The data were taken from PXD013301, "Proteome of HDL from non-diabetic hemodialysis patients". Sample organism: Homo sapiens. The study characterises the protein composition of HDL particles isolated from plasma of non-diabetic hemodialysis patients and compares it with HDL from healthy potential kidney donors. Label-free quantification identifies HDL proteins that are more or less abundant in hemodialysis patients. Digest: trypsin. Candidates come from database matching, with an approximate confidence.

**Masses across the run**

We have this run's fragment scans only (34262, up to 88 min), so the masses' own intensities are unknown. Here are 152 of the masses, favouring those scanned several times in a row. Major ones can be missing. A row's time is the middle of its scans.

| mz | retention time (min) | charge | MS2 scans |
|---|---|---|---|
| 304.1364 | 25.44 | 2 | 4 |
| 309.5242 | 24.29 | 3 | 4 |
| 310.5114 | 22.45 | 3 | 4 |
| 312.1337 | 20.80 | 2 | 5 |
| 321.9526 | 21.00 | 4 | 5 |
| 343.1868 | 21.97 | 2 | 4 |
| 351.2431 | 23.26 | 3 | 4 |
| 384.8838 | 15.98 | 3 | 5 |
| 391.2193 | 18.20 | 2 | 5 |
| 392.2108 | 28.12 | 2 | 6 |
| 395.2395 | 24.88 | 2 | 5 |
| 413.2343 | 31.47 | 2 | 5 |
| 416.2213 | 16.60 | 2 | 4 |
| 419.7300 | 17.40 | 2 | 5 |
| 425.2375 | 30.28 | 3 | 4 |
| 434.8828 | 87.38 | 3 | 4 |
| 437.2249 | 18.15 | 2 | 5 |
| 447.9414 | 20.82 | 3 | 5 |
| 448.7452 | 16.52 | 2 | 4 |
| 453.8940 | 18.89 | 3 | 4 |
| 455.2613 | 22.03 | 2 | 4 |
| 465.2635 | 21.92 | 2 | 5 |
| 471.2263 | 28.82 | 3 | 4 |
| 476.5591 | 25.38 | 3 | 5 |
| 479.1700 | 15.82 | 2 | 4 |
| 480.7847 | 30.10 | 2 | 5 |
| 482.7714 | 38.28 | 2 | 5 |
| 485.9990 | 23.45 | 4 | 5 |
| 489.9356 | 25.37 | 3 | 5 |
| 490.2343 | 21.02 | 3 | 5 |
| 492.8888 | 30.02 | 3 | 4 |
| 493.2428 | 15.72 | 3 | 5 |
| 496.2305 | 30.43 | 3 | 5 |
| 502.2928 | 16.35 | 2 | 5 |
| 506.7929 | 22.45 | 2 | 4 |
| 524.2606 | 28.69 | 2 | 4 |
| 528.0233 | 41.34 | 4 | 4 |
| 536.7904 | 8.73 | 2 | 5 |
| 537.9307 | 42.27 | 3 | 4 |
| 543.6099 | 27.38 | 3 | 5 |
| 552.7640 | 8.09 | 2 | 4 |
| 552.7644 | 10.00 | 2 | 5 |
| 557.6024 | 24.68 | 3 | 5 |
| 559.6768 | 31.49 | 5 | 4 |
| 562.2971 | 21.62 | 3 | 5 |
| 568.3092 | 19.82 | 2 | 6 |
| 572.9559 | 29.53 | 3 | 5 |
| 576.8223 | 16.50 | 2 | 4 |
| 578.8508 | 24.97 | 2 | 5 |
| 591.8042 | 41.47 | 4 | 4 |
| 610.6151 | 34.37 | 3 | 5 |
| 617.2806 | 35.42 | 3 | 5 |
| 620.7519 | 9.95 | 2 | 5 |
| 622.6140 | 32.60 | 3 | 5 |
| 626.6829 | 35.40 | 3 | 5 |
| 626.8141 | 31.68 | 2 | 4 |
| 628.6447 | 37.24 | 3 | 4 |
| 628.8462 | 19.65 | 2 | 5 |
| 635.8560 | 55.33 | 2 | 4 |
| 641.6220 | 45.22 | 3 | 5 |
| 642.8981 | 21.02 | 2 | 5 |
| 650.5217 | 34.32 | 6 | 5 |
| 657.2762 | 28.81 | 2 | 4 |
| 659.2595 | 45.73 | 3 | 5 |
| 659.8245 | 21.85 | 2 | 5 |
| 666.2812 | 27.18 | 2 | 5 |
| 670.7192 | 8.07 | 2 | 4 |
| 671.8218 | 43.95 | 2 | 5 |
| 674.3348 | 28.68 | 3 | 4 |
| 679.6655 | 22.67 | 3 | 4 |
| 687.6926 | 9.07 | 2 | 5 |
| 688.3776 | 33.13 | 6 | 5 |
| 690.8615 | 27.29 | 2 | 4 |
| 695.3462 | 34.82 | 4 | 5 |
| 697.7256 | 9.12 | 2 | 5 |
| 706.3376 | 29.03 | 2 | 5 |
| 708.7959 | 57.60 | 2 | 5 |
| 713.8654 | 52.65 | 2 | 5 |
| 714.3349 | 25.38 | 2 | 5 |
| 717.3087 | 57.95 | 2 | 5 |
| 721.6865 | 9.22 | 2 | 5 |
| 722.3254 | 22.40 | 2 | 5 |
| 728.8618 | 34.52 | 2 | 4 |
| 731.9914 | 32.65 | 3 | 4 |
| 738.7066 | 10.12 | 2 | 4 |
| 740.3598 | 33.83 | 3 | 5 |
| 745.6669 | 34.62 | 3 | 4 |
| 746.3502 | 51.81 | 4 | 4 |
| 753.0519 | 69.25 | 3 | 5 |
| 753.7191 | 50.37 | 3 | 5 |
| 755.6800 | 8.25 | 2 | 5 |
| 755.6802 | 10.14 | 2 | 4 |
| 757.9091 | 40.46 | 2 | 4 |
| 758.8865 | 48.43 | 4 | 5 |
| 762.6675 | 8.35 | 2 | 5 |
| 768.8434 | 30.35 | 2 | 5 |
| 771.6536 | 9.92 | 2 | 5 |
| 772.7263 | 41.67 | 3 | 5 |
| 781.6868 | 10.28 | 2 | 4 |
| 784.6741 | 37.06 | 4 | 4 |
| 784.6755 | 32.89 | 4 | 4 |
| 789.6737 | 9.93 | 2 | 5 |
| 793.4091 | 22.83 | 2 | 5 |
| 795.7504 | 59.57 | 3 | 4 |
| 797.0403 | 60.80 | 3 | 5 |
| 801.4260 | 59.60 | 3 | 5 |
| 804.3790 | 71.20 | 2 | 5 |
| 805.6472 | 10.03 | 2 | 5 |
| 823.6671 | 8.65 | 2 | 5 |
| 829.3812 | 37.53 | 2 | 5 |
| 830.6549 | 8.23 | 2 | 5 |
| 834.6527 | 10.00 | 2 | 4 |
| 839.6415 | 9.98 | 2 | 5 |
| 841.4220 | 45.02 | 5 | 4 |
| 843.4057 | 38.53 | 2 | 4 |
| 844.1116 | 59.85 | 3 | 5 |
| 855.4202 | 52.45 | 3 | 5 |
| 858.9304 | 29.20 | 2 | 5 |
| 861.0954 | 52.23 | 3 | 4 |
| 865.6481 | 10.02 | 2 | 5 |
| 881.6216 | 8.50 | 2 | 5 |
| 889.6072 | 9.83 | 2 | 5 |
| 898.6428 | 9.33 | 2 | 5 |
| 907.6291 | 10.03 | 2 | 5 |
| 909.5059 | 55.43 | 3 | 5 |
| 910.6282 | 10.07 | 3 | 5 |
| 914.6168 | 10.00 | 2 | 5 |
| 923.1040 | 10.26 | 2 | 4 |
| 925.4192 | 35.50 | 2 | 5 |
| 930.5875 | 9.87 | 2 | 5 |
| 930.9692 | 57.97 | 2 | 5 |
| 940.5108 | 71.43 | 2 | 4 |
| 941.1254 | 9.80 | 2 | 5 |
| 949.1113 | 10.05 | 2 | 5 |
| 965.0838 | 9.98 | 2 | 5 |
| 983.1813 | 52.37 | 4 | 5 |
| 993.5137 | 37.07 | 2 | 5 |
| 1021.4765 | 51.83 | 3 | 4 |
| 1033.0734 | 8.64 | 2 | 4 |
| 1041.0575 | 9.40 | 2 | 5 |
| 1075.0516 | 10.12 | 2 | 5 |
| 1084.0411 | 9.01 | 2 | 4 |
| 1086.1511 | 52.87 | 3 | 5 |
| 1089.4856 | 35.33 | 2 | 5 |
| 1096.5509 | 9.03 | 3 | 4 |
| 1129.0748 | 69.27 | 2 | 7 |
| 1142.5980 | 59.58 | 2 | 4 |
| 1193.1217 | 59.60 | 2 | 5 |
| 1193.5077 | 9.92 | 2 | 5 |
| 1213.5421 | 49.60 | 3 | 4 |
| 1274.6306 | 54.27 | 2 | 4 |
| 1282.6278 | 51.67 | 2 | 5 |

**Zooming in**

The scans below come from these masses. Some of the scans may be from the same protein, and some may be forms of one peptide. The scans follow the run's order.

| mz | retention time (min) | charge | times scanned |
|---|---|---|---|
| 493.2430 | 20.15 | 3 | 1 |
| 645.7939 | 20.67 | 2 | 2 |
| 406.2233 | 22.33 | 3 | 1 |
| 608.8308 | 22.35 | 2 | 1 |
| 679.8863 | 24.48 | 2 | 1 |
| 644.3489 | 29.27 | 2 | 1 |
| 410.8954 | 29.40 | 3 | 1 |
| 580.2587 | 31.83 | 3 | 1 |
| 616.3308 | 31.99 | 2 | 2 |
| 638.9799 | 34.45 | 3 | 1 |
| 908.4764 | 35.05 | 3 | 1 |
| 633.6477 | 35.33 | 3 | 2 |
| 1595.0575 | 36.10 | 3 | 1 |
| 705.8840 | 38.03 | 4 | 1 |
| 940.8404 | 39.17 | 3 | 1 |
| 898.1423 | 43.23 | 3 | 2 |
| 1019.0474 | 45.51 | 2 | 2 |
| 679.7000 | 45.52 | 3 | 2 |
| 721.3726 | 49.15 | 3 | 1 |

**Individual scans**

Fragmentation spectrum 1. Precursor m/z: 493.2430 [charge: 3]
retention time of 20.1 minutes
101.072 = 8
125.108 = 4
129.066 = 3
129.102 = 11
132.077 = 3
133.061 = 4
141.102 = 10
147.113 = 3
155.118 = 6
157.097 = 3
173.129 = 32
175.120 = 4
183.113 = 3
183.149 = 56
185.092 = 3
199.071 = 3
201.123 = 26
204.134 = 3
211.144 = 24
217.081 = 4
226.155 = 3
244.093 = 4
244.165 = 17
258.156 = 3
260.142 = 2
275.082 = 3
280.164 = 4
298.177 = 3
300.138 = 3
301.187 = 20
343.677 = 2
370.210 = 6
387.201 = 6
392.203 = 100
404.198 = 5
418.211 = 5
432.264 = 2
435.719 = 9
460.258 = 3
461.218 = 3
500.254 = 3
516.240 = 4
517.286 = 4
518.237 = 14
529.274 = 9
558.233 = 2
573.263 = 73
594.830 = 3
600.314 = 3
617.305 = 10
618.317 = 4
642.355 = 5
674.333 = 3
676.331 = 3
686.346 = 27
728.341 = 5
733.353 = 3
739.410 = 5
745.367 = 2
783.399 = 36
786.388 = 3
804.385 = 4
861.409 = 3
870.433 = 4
Putative peptide: (+57.02)-KMTVTDQVNC(+57.02)PK
Est. probability: 25%
Competing matches: KM(+57.02)TVTDQVNC(+57.02)PK - 5%; K(+57.02)MTVTDQVNC(+57.02)PK - 5%; another sequence or form - 65%
The site of the modification is ambiguous.
Peak labels, assuming the first: imm(Q) (101.072), y1-H2O (129.102), y1 (147.113), y2-H2O (226.155), y2 (244.165), b2-NH3 (300.138), y3 (404.198), b3 (418.211), b4-NH3 (500.254), b4 (517.286), y4 (518.237), b5-H2O (600.314), y5 (617.305), b5 (618.317), y6-NH3 (728.341), b6 (733.353), y6 (745.367), b7 (861.409)

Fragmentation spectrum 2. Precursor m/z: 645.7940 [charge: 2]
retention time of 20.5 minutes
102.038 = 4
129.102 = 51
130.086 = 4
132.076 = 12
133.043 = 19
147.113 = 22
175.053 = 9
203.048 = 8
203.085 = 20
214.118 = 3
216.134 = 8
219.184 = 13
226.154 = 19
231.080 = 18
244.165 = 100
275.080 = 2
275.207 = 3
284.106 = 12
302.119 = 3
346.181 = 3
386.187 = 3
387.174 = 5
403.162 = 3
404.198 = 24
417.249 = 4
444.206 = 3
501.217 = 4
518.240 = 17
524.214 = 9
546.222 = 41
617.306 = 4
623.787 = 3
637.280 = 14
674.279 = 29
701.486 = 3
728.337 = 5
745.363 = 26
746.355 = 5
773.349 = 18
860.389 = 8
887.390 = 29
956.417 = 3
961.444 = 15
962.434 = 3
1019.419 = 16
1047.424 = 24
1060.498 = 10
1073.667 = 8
Putative peptide: M(+15.99)T(-18.01)VTDQVNC(+57.02)PK
Est. probability: 90%
Competing matches: none
Peak labels: y1-H2O (129.102), y1-NH3 (130.086), imm(C(cam)) (133.043), y1 (147.113), a2 (203.085), VN internal (214.118), y2-H2O (226.154), b2 (231.080), y2 (244.165), NC(+57.02) internal (275.080), y3-H2O (386.187), y3-NH3 (387.174), y3 (404.198), VTDQ internal (444.206), y4-NH3 (501.217), y4 (518.240), b5 (546.222), y5 (617.306), p-NH3++ (637.280), b6 (674.279), y6-NH3 (728.337), y6 (745.363), b7 (773.349), y7 (860.389), b8 (887.390), y8 (961.444), b9 (1047.424), y9 (1060.498)

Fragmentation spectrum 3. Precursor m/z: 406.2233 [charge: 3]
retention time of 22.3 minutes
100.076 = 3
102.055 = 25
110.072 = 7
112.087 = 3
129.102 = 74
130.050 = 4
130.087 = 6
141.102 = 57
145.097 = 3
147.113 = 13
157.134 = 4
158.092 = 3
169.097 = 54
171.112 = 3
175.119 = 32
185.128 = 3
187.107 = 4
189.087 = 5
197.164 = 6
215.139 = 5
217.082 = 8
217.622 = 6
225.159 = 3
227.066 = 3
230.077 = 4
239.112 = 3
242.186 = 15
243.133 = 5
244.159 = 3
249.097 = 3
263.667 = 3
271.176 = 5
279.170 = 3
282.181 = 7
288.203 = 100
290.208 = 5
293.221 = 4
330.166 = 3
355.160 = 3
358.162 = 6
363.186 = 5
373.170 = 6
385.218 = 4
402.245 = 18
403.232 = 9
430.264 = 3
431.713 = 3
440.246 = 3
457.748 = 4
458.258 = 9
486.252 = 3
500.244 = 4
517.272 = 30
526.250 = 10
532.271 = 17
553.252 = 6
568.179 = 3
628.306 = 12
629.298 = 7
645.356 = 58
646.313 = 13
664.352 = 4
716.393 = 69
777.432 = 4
Putative peptide: LKSELEDNIR
Est. probability: 98%
Competing matches: none
Peak labels: imm(E) (102.055), imm(R-NH3) (112.087), y1-NH3 (158.092), y1 (175.119), b2-NH3 (225.159), b2 (242.186), y2-NH3 (271.176), y2 (288.203), SEL internal (330.166), LED internal (358.162), y3-NH3 (385.218), y3 (402.245), a4 (430.264), b4-H2O (440.246), b4 (458.258), y4-NH3 (500.244), y4 (517.272), y5-H2O (628.306), y5 (646.313)

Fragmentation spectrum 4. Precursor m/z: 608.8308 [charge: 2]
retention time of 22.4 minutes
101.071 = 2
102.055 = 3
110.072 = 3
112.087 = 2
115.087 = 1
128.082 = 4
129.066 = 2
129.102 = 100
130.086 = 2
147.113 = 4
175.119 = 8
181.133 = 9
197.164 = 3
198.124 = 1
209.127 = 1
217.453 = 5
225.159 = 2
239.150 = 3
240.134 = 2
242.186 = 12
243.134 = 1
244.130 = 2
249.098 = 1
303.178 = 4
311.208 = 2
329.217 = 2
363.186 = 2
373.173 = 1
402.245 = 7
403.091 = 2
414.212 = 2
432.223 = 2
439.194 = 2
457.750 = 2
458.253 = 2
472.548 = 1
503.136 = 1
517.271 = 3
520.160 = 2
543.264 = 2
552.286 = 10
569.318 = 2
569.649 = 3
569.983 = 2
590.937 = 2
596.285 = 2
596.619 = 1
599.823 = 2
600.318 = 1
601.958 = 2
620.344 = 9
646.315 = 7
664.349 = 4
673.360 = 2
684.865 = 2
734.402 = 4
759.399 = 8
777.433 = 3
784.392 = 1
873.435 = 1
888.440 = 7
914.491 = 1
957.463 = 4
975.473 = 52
Same neutral mass as scan 3, in a different charge state and at about the same time. Recurring here: scan 3's b2, y1, y3, y4 and y5.
Putative peptide: LKSELEDNIR
Est. probability: 99%
Competing matches: none
Peak labels: imm(E) (102.055), imm(R-NH3) (112.087), y1 (175.119), b2-NH3 (225.159), b2 (242.186), b3-H2O (311.208), b3 (329.217), y3 (402.245), y4 (517.271), y9++ (552.286), p-H2O++ (599.823), p-NH3++ (600.318), y5 (646.315), y6 (759.399), y7 (888.440), y8-H2O (957.463), y8 (975.473)

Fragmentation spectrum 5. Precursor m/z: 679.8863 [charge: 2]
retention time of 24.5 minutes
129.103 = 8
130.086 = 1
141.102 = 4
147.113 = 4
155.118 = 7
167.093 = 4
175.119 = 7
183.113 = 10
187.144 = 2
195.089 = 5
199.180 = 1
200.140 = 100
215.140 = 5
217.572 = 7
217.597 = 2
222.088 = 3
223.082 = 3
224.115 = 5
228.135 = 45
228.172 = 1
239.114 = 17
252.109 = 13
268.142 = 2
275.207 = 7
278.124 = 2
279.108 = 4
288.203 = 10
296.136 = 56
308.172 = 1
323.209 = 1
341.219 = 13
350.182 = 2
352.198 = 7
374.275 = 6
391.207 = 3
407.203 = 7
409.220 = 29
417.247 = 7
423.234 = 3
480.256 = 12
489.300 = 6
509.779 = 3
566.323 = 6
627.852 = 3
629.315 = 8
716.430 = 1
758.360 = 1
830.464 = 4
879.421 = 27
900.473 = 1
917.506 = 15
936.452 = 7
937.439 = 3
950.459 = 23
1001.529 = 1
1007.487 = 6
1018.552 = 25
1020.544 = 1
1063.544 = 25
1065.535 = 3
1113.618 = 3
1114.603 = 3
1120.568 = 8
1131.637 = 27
Putative peptide: NILTSNNIDVKK
Est. probability: 99%
Competing matches: none
Peak labels: y1-H2O (129.103), y1-NH3 (130.086), y1 (147.113), LT-CO internal (187.144), a2 (200.140), LT internal (215.140), b2 (228.135), VK internal (228.172), y2 (275.207), b3-H2O (323.209), b3 (341.219), y3 (374.275), y4 (489.300), y9++ (509.779), y10++ (566.323), y6 (716.430), y7 (830.464), y8-NH3 (900.473), y8 (917.506), y9-NH3 (1001.529), y9 (1018.552), y10-H2O (1113.618), y10-NH3 (1114.603), y10 (1131.637)

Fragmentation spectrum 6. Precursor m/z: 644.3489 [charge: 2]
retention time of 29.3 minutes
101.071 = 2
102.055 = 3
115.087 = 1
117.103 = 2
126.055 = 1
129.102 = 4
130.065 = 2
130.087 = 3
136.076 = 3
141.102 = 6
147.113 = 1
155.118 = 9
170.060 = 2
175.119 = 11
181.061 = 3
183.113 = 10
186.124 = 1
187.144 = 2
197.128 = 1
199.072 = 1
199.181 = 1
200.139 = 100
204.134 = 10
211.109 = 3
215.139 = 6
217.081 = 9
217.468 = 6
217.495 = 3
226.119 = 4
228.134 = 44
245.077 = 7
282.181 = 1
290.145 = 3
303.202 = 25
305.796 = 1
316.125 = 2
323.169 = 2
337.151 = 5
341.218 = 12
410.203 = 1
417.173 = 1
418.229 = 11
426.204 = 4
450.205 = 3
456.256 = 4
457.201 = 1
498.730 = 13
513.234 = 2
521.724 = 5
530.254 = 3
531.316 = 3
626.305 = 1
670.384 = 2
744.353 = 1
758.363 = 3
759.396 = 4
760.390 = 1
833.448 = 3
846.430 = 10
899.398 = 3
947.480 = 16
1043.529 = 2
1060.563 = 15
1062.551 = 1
Putative peptide: NILTSNNIDVK(+57.02)
Est. probability: 35%
Competing matches: NILTSNNID(+57.02)VK - 10%; another sequence or form - 55%
The site of the modification is ambiguous.
Peak labels, assuming the first: y1-H2O (186.124), LT-CO internal (187.144), LT-H2O internal (197.128), a2 (200.139), y1 (204.134), b2-NH3 (211.109), LT internal (215.139), b2 (228.134), y2 (303.202), SNN internal (316.125), b3 (341.218), TSNN internal (417.173), y3 (418.229), NNID internal (457.201), y4 (531.316), y6 (759.396), y7 (846.430), y8 (947.480), y9-NH3 (1043.529), y9 (1060.563)

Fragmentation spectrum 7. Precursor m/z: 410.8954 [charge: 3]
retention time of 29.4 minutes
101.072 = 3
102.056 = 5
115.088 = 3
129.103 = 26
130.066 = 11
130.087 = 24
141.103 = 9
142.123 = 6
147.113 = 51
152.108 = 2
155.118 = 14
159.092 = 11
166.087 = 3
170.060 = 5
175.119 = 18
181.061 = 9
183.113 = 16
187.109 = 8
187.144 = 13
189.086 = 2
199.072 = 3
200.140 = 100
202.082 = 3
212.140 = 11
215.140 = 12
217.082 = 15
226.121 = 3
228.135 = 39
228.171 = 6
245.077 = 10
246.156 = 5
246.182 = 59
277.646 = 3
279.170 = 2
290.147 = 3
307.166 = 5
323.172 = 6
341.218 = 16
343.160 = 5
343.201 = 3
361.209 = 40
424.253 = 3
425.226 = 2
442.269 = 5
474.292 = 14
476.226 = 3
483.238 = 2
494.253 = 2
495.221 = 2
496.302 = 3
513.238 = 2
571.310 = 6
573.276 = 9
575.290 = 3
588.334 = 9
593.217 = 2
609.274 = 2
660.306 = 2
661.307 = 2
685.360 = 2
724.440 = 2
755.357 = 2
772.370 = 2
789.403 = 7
Against scan 5, the neutral mass is about 128.09 Da lighter. Recurring here: scan 5's b2, b3 and y1. Shifted by that mass: scan 5's y3 to 246.182 (y2 here), y4 to 361.209 (y3 here), y6 to 588.334 (y5 here), y8 to 789.403 (y7 here).
Putative peptide: NILTSNNIDVK
Est. probability: 99%
Competing matches: none
Peak labels: y1-H2O (129.103), y1-NH3 (130.087), y1 (147.113), LT-CO internal (187.144), TS internal (189.086), a2 (200.140), SN internal (202.082), LT internal (215.140), b2 (228.135), y2-H2O (228.171), y2 (246.182), b3 (341.218), NID internal (343.160), y3-H2O (343.201), y3 (361.209), b4-H2O (424.253), b4 (442.269), y4 (474.292), y5-NH3 (571.310), y5 (588.334), y6-NH3 (685.360), y7 (789.403)

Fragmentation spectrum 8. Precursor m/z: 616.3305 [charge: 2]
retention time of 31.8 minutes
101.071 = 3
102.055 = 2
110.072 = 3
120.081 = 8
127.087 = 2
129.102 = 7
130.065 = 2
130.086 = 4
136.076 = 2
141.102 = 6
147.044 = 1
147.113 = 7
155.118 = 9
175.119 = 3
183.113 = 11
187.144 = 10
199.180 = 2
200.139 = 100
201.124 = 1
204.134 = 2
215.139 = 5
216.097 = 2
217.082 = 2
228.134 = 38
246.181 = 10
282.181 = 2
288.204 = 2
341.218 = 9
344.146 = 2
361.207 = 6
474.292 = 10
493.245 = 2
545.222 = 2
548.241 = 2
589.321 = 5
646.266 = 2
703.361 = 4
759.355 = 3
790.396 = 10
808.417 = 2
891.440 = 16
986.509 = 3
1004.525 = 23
Compared with scan 7, the neutral mass is about 0.98 Da heavier. The peaks in common include that scan's b2, b3, y1, y2, y3 and y4. Shifted by that mass: that scan's y5 to 589.321, y7 to 790.396.
Putative peptide: NILTSNN(+0.98)IDVK
Est. probability: 95%
Competing matches: none
Peak labels: y1-H2O (129.102), y1-NH3 (130.086), y1 (147.113), LT-CO internal (187.144), a2 (200.139), LT internal (215.139), b2 (228.134), y2 (246.181), b3 (341.218), N(+0.98)ID internal (344.146), y3 (361.207), y4 (474.292), y5 (589.321), y6 (703.361), y7 (790.396), y8 (891.440), y9-H2O (986.509), y9 (1004.525)

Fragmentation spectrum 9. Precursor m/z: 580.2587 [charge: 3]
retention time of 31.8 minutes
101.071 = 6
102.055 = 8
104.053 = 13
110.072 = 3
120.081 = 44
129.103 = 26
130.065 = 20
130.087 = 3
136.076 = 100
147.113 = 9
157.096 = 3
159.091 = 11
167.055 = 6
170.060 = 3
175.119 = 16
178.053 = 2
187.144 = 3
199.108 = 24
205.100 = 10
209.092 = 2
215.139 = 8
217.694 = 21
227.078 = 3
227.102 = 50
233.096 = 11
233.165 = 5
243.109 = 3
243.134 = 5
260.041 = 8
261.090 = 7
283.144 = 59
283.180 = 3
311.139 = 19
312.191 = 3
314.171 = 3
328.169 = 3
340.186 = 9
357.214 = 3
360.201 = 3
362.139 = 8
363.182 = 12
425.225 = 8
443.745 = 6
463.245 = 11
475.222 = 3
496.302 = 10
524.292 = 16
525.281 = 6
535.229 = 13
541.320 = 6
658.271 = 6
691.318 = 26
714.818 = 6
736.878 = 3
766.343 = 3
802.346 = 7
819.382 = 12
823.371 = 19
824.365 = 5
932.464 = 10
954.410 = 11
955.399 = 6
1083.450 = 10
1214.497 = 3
Putative peptide: YFLTMEMGSTDC(+57.02)RK
Est. probability: 99%
Competing matches: none
Peak labels: imm(E) (102.055), imm(M) (104.053), imm(F) (120.081), y1-H2O (129.103), y1-NH3 (130.087), imm(Y) (136.076), y1 (147.113), LT-CO internal (187.144), TM-CO internal (205.100), LT internal (215.139), TM internal (233.096), ME internal (261.090), a2 (283.144), b2 (311.139), TME internal (362.139), y3 (463.245), LTME internal (475.222), b4 (525.281), y11++ (658.271), y12++ (714.818), y6 (766.343), y7 (823.371), y8 (954.410), b8-H2O (955.399), y9 (1083.450), y10 (1214.497)

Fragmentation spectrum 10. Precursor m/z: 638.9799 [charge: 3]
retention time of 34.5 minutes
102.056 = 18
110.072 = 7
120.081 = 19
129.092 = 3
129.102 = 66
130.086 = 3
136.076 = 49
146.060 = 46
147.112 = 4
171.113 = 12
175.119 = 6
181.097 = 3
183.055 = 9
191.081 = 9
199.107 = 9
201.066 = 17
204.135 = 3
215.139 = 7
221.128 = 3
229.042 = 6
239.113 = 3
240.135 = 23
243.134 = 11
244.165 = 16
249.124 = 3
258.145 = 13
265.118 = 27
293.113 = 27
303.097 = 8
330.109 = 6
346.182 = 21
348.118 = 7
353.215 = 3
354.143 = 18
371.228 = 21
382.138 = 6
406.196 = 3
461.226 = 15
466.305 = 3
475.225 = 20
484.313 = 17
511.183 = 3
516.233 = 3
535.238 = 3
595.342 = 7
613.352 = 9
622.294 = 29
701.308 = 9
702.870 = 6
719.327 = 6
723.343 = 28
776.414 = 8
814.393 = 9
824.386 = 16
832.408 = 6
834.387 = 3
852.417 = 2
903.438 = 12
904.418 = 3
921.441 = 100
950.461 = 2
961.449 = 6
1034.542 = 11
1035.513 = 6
Putative peptide: W(+31.99)YEIEKIPTTFENGR
Est. probability: 90%
Competing matches: none
Peak labels: imm(E) (102.056), imm(F) (120.081), imm(Y) (136.076), PT-CO internal (171.113), y1 (175.119), PT-H2O internal (181.097), a1 (191.081), PT internal (199.107), EI-CO internal (215.139), TF-CO internal (221.128), EK-H2O internal (240.135), EI internal (243.134), TF internal (249.124), EK internal (258.145), YE-CO internal (265.118), YE internal (293.113), y3 (346.182), IEK-H2O internal (353.215), a2 (354.143), IEK internal (371.228), b2 (382.138), YEI internal (406.196), y8++ (461.226), y4 (475.225), IEKI internal (484.313), b3 (511.183), YEIE internal (535.238), y5 (622.294), y12++ (702.870), y6 (723.343), y7 (824.386), y8-H2O (903.438), y8-NH3 (904.418), y8 (921.441), y9 (1034.542)

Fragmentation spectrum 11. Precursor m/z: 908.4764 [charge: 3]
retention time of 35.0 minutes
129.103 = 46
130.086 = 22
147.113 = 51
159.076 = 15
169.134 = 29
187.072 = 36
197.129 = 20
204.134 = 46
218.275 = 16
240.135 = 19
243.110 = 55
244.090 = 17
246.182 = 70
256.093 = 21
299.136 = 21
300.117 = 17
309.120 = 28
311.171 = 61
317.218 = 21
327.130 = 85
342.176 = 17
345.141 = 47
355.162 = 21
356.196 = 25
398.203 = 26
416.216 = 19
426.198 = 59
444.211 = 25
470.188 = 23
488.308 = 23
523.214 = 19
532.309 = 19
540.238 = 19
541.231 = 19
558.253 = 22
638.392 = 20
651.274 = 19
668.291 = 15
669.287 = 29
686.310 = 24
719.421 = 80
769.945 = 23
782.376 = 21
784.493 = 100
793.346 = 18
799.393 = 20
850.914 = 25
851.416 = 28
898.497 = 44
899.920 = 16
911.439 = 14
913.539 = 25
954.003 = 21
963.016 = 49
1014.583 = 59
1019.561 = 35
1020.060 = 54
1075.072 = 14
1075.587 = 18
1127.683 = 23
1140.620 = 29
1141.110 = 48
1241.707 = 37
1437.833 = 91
Putative peptide: ADGTVNQIEGEATPVNLTEPAKLEVK
Est. probability: 99%
Competing matches: none
Peak labels: y1-H2O (129.103), y1-NH3 (130.086), y1 (147.113), a2 (159.076), PV-CO internal (169.134), b2 (187.072), PV internal (197.129), NQ internal (243.110), b3 (244.090), y2 (246.182), PVN internal (311.171), b4-H2O (327.130), VNQ internal (342.176), b4 (345.141), NQI internal (356.196), a5 (416.216), b5-H2O (426.198), b5 (444.211), y4 (488.308), b6-H2O (540.238), b6-NH3 (541.231), b6 (558.253), PAKLEV internal (638.392), b7-NH3 (669.287), b7 (686.310), y13++ (719.421), y14++ (769.945), b8-NH3 (782.376), y7 (784.493), b8 (799.393), y17++ (898.497), y8 (913.539), y18-H2O++ (954.003), y18++ (963.016), y9 (1014.583), y19++ (1019.561), y19++ isotope (1020.060), y20-NH3++ (1075.072), y21++ (1140.620), y11 (1241.707), y13 (1437.833)

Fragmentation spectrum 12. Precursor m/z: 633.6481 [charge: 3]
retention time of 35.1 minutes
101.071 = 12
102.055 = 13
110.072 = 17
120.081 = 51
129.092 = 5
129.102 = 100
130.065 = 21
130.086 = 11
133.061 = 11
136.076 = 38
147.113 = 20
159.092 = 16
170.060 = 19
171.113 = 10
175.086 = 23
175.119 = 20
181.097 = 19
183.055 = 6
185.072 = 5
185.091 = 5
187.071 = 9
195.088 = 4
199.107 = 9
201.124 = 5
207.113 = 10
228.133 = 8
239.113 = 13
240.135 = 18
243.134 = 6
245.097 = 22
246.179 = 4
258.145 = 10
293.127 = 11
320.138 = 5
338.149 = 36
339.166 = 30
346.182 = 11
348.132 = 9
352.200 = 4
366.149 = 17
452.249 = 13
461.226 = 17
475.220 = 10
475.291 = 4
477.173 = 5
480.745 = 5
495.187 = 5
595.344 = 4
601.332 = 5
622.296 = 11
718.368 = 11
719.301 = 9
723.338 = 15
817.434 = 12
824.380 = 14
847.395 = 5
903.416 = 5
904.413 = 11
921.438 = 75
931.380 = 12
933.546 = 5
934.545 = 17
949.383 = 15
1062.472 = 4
Compared with scan 10, the neutral mass is about 16.00 Da lighter. Shared peaks include that scan's y1, y3, y4, y5, y6, y7, y8 and y8++. Shifted by that mass: that scan's b2 to 366.149, b3 to 495.187.
Putative peptide: W(+15.99)YEIEKIPTTFENGR
Est. probability: 60%
Competing matches: another sequence or form - 40%
Peak labels: imm(E) (102.055), imm(F) (120.081), imm(Y) (136.076), imm(W) (159.092), PT-CO internal (171.113), a1 (175.086), y1 (175.119), PT-H2O internal (181.097), PT internal (199.107), EK-H2O internal (240.135), EI internal (243.134), EK internal (258.145), a2 (338.149), y3 (346.182), b2-H2O (348.132), b2 (366.149), y8++ (461.226), y4 (475.220), b3-H2O (477.173), b7-H2O++ (480.745), b3 (495.187), y5 (622.296), b5-H2O (719.301), y6 (723.338), y7 (824.380), b6-H2O (847.395), y8-H2O (903.416), y8-NH3 (904.413), y8 (921.438)

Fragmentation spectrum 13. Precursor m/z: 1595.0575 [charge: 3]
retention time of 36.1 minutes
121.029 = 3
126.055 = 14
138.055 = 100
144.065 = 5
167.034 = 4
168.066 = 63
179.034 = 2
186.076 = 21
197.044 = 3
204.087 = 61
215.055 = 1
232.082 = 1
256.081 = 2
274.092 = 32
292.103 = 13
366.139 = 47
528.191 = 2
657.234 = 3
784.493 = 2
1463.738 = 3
Putative peptide: no reliable match

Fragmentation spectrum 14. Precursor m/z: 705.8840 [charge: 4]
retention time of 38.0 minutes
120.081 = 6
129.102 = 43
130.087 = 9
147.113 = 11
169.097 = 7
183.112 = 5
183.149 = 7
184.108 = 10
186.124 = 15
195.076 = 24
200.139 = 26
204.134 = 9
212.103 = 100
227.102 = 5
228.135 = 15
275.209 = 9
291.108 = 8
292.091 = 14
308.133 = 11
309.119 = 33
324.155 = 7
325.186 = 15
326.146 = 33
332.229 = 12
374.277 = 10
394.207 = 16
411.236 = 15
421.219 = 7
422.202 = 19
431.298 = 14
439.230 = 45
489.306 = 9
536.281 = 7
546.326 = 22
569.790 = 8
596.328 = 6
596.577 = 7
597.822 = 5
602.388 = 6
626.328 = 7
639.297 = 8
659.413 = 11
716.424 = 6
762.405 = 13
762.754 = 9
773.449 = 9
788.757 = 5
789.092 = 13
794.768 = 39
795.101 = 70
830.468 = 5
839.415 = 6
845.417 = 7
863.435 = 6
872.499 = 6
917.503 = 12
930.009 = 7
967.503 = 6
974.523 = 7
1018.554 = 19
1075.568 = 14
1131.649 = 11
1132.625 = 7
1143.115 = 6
Against scan 5, the neutral mass is about 1461.75 Da heavier. Shared peaks include that scan's y2, y3, y4, y6, y7, y8, y9 and y10.
Putative peptide: NPNLPPETVDSLK(+57.02)NILTSNNIDVKK
Est. probability: 60%
Competing matches: NPNLPPETVDSLKNILTSNNIDVK(+57.02)K - 5%; another sequence or form - 35%
The site of the modification is ambiguous.
Peak labels, assuming the first: y1-H2O (129.102), y1-NH3 (130.087), y1 (147.113), a2 (184.108), b2-NH3 (195.076), NL-CO internal (200.139), b2 (212.103), PE internal (227.102), NL internal (228.135), y2 (275.209), b3-H2O (308.133), b3-NH3 (309.119), PPE internal (324.155), PNL internal (325.186), b3 (326.146), y3 (374.277), a4 (411.236), b4-H2O (421.219), b4-NH3 (422.202), b4 (439.230), y4 (489.306), b5 (536.281), y5 (602.388), PPETVD internal (639.297), y6 (716.424), y20+++ (762.405), y21+++ (794.768), y21+++ isotope (795.101), y7 (830.468), b8-H2O (845.417), b8 (863.435), y15++ (872.499), y8 (917.503), y16++ (930.009), y9 (1018.554), y10 (1131.649), y20++ (1143.115)

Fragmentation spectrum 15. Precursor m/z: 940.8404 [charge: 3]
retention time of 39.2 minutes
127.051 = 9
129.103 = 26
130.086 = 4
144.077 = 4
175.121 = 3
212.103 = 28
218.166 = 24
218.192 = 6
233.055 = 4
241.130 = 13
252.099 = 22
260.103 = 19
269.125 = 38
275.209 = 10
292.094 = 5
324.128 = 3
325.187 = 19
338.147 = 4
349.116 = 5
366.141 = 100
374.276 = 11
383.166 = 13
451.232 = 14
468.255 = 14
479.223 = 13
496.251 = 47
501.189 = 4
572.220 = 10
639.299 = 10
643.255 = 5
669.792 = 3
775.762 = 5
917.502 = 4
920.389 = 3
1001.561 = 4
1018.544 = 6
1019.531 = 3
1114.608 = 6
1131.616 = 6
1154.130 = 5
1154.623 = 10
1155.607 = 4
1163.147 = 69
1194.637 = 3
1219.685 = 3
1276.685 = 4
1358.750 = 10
Putative peptide: (+57.02)-NPNLPPETVDSLKNILTSNNIDVKK
Est. probability: 30%
Competing matches: another sequence or form - 70%
Peak labels: y1-H2O (129.103), y1-NH3 (130.086), a1 (144.077), PN internal (212.103), a2 (241.130), b2-NH3 (252.099), b2 (269.125), y2 (275.209), PNL internal (325.187), b3-NH3 (366.141), y3 (374.276), b3 (383.166), a4 (468.255), b4-NH3 (479.223), b4 (496.251), PPETVD internal (639.299), y8 (917.502), y18++ (1001.561), y9 (1018.544), b9 (1019.531), y20++ (1114.608), y10 (1131.616), y21-H2O++ (1154.130), y21-NH3++ (1154.623), y21++ (1163.147), y22++ (1219.685), y23++ (1276.685), y12 (1358.750)

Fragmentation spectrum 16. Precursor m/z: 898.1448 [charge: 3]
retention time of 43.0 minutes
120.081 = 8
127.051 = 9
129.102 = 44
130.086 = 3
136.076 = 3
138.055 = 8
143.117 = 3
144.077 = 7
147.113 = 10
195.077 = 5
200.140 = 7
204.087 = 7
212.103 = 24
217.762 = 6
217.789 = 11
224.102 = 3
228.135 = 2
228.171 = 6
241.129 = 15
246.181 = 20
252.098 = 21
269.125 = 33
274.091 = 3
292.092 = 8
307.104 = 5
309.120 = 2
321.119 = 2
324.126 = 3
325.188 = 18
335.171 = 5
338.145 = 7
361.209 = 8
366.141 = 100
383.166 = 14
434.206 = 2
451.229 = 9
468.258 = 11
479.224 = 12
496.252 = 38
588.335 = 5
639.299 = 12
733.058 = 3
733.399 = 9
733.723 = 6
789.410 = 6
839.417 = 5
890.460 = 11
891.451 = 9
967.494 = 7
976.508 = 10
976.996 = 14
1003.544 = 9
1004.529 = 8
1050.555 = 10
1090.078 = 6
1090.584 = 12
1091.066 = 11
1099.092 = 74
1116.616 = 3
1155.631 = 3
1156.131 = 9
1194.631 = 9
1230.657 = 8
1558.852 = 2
Putative peptide: (+57.02)-NPNLPPETVDSLKNILTSNNIDVK
Est. probability: 40%
Competing matches: another sequence or form - 60%
Peak labels: y1-H2O (129.102), y1-NH3 (130.086), a1 (144.077), y1 (147.113), NL-CO internal (200.140), PN internal (212.103), NL internal (228.135), y2-H2O (228.171), a2 (241.129), y2 (246.181), b2-NH3 (252.098), b2 (269.125), PNL internal (325.188), y3 (361.209), b3-NH3 (366.141), b3 (383.166), a4 (468.258), b4-NH3 (479.224), b4 (496.252), y5 (588.335), PPETVD internal (639.299), y7 (789.410), y8 (890.460), y9 (1003.544), y19++ (1050.555), y20-H2O++ (1090.078), y20-NH3++ (1090.584), y20++ (1099.092), y10 (1116.616), y21++ (1155.631), y11 (1230.657)

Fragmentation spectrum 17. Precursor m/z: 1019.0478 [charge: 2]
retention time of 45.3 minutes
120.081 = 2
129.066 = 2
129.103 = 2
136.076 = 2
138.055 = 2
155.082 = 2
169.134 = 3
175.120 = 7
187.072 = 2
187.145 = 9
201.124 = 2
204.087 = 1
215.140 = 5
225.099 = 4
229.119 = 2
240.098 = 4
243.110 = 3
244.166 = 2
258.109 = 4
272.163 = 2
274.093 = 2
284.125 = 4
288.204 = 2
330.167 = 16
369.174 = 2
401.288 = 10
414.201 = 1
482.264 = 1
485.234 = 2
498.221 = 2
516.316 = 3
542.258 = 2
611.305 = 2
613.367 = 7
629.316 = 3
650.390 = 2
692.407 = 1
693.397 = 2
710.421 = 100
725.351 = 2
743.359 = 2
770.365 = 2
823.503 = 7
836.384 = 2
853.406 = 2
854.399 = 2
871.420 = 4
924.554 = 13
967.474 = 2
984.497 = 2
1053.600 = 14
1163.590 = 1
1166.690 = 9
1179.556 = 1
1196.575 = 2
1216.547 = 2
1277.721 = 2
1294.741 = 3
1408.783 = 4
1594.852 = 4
Putative peptide: TLDLGENQLETLPPDLLR
Est. probability: 99%
Competing matches: none
Peak labels: y1 (175.120), GE internal (187.072), a2 (187.145), LD-CO internal (201.124), b2 (215.140), LD internal (229.119), NQ internal (243.110), y2 (288.204), b3 (330.167), y3 (401.288), LGEN internal (414.201), b5-H2O (482.264), ENQL internal (485.234), y4 (516.316), b6-H2O (611.305), y5 (613.367), b6 (629.316), y6-H2O (692.407), y6-NH3 (693.397), y6 (710.421), b7-H2O (725.351), b7 (743.359), y7 (823.503), b8-H2O (853.406), b8-NH3 (854.399), b8 (871.420), y8 (924.554), b9-NH3 (967.474), b9 (984.497), y9 (1053.600), y10 (1166.690), b11-H2O (1196.575), y11-NH3 (1277.721), y11 (1294.741), y12 (1408.783), y14 (1594.852)

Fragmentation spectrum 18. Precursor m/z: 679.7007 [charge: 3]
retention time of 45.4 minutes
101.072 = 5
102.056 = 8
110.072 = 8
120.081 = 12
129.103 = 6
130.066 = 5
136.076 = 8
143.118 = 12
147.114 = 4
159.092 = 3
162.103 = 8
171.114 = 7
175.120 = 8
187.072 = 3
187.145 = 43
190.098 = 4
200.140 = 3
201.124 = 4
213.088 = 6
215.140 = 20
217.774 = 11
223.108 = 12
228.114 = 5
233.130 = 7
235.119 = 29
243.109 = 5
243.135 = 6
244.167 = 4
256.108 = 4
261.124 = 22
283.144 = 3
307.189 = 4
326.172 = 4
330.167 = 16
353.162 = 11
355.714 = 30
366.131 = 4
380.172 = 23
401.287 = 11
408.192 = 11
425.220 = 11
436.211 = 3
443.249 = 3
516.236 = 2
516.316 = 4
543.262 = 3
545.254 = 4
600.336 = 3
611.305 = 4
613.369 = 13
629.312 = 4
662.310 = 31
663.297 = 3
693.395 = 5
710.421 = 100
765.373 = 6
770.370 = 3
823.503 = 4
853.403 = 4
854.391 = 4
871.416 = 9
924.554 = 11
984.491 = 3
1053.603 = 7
Same neutral mass as scan 17, at another charge and at about the same time. Shared peaks include that scan's y1, y3, y4, y5, y6, y7, y8 and y9.
Putative peptide: TLDLGENQLETLPPDLLR
Est. probability: 99%
Competing matches: none
Peak labels: imm(Q) (101.072), imm(E) (102.056), LG-CO internal (143.118), LG internal (171.114), y1 (175.120), GE internal (187.072), a2 (187.145), PD internal (213.088), b2 (215.140), NQ internal (243.109), LE internal (243.135), y5++ (307.189), PDL internal (326.172), b3 (330.167), y6++ (355.714), y3 (401.287), b4 (443.249), y4 (516.316), b6-H2O (611.305), y5 (613.369), b6 (629.312), y6-NH3 (693.395), y6 (710.421), y7 (823.503), b8-H2O (853.403), b8-NH3 (854.391), b8 (871.416), y8 (924.554), b9 (984.491), y9 (1053.603)

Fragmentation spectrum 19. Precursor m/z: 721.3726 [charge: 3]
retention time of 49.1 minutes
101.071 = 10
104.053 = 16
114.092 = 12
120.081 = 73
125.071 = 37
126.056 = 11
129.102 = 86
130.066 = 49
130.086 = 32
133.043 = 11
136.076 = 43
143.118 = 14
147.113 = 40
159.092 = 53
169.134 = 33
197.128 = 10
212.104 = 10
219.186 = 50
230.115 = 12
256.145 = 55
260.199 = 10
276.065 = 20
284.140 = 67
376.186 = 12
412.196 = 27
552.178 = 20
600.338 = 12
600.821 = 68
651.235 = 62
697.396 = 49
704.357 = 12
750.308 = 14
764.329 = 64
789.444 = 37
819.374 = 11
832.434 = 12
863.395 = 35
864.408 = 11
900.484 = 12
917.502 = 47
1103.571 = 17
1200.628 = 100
Putative peptide: C(+57.02)DFEVLVVPWQNSSQLLK
Est. probability: 99%
Competing matches: none
Peak labels: imm(Q) (101.071), imm(F) (120.081), y1-H2O (129.102), y1-NH3 (130.086), a1 (133.043), y1 (147.113), imm(W) (159.092), VP-CO internal (169.134), VP internal (197.128), PW-CO internal (256.145), y2 (260.199), b2 (276.065), PW internal (284.140), FEV internal (376.186), PWQ internal (412.196), b4 (552.178), y10++ (600.821), b5 (651.235), b6 (764.329), y7 (789.444), b7 (863.395), y8-NH3 (900.484), y8 (917.502), y9 (1103.571), y10 (1200.628)

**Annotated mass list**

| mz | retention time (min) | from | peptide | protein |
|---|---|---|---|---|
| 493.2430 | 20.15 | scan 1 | (+57.02)-KMTVTDQVNC(+57.02)PK (only a guess) | APOD, if the peptide is right |
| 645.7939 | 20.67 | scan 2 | M(+15.99)T(-18.01)VTDQVNC(+57.02)PK | APOD |
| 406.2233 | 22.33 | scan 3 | LKSELEDNIR | APOL1 |
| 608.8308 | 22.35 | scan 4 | LKSELEDNIR | APOL1 |
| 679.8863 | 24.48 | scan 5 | NILTSNNIDVKK | APOD |
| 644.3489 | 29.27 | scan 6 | NILTSNNIDVK(+57.02) (only a guess) | APOD, if the peptide is right |
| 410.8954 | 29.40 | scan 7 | NILTSNNIDVK | APOD |
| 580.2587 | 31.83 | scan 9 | YFLTMEMGSTDC(+57.02)RK | CST6 |
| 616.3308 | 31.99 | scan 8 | NILTSNN(+0.98)IDVK | APOD |
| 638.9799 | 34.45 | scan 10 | W(+31.99)YEIEKIPTTFENGR | APOD |
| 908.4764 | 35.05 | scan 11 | ADGTVNQIEGEATPVNLTEPAKLEVK | APOD |
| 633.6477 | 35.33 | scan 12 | W(+15.99)YEIEKIPTTFENGR (uncertain) | APOD, if the peptide is right |
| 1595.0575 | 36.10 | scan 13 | unknown | - |
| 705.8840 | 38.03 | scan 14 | NPNLPPETVDSLK(+57.02)NILTSNNIDVKK (uncertain) | APOD, if the peptide is right |
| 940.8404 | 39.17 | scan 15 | (+57.02)-NPNLPPETVDSLKNILTSNNIDVKK (only a guess) | APOD, if the peptide is right |
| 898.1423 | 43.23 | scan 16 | (+57.02)-NPNLPPETVDSLKNILTSNNIDVK (only a guess) | APOD, if the peptide is right |
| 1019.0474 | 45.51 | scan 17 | TLDLGENQLETLPPDLLR | LRG1 |
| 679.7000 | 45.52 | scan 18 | TLDLGENQLETLPPDLLR | LRG1 |
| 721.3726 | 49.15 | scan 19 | C(+57.02)DFEVLVVPWQNSSQLLK | CST6 |

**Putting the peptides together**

- Scans 2, 5, 7, 8, 10 and 11: 5 peptides of Apolipoprotein D (APOD, P05090). These scans cover residues 46-60, 83-108 and 165-187 of its 189 residues. Scans 1, 6, 12, 14, 15 and 16 may belong here too.
- Scans 9 and 19: 2 peptides of Cystatin-M (CST6, Q15828). These scans cover residues 87-100 and 126-143 of its 149 residues.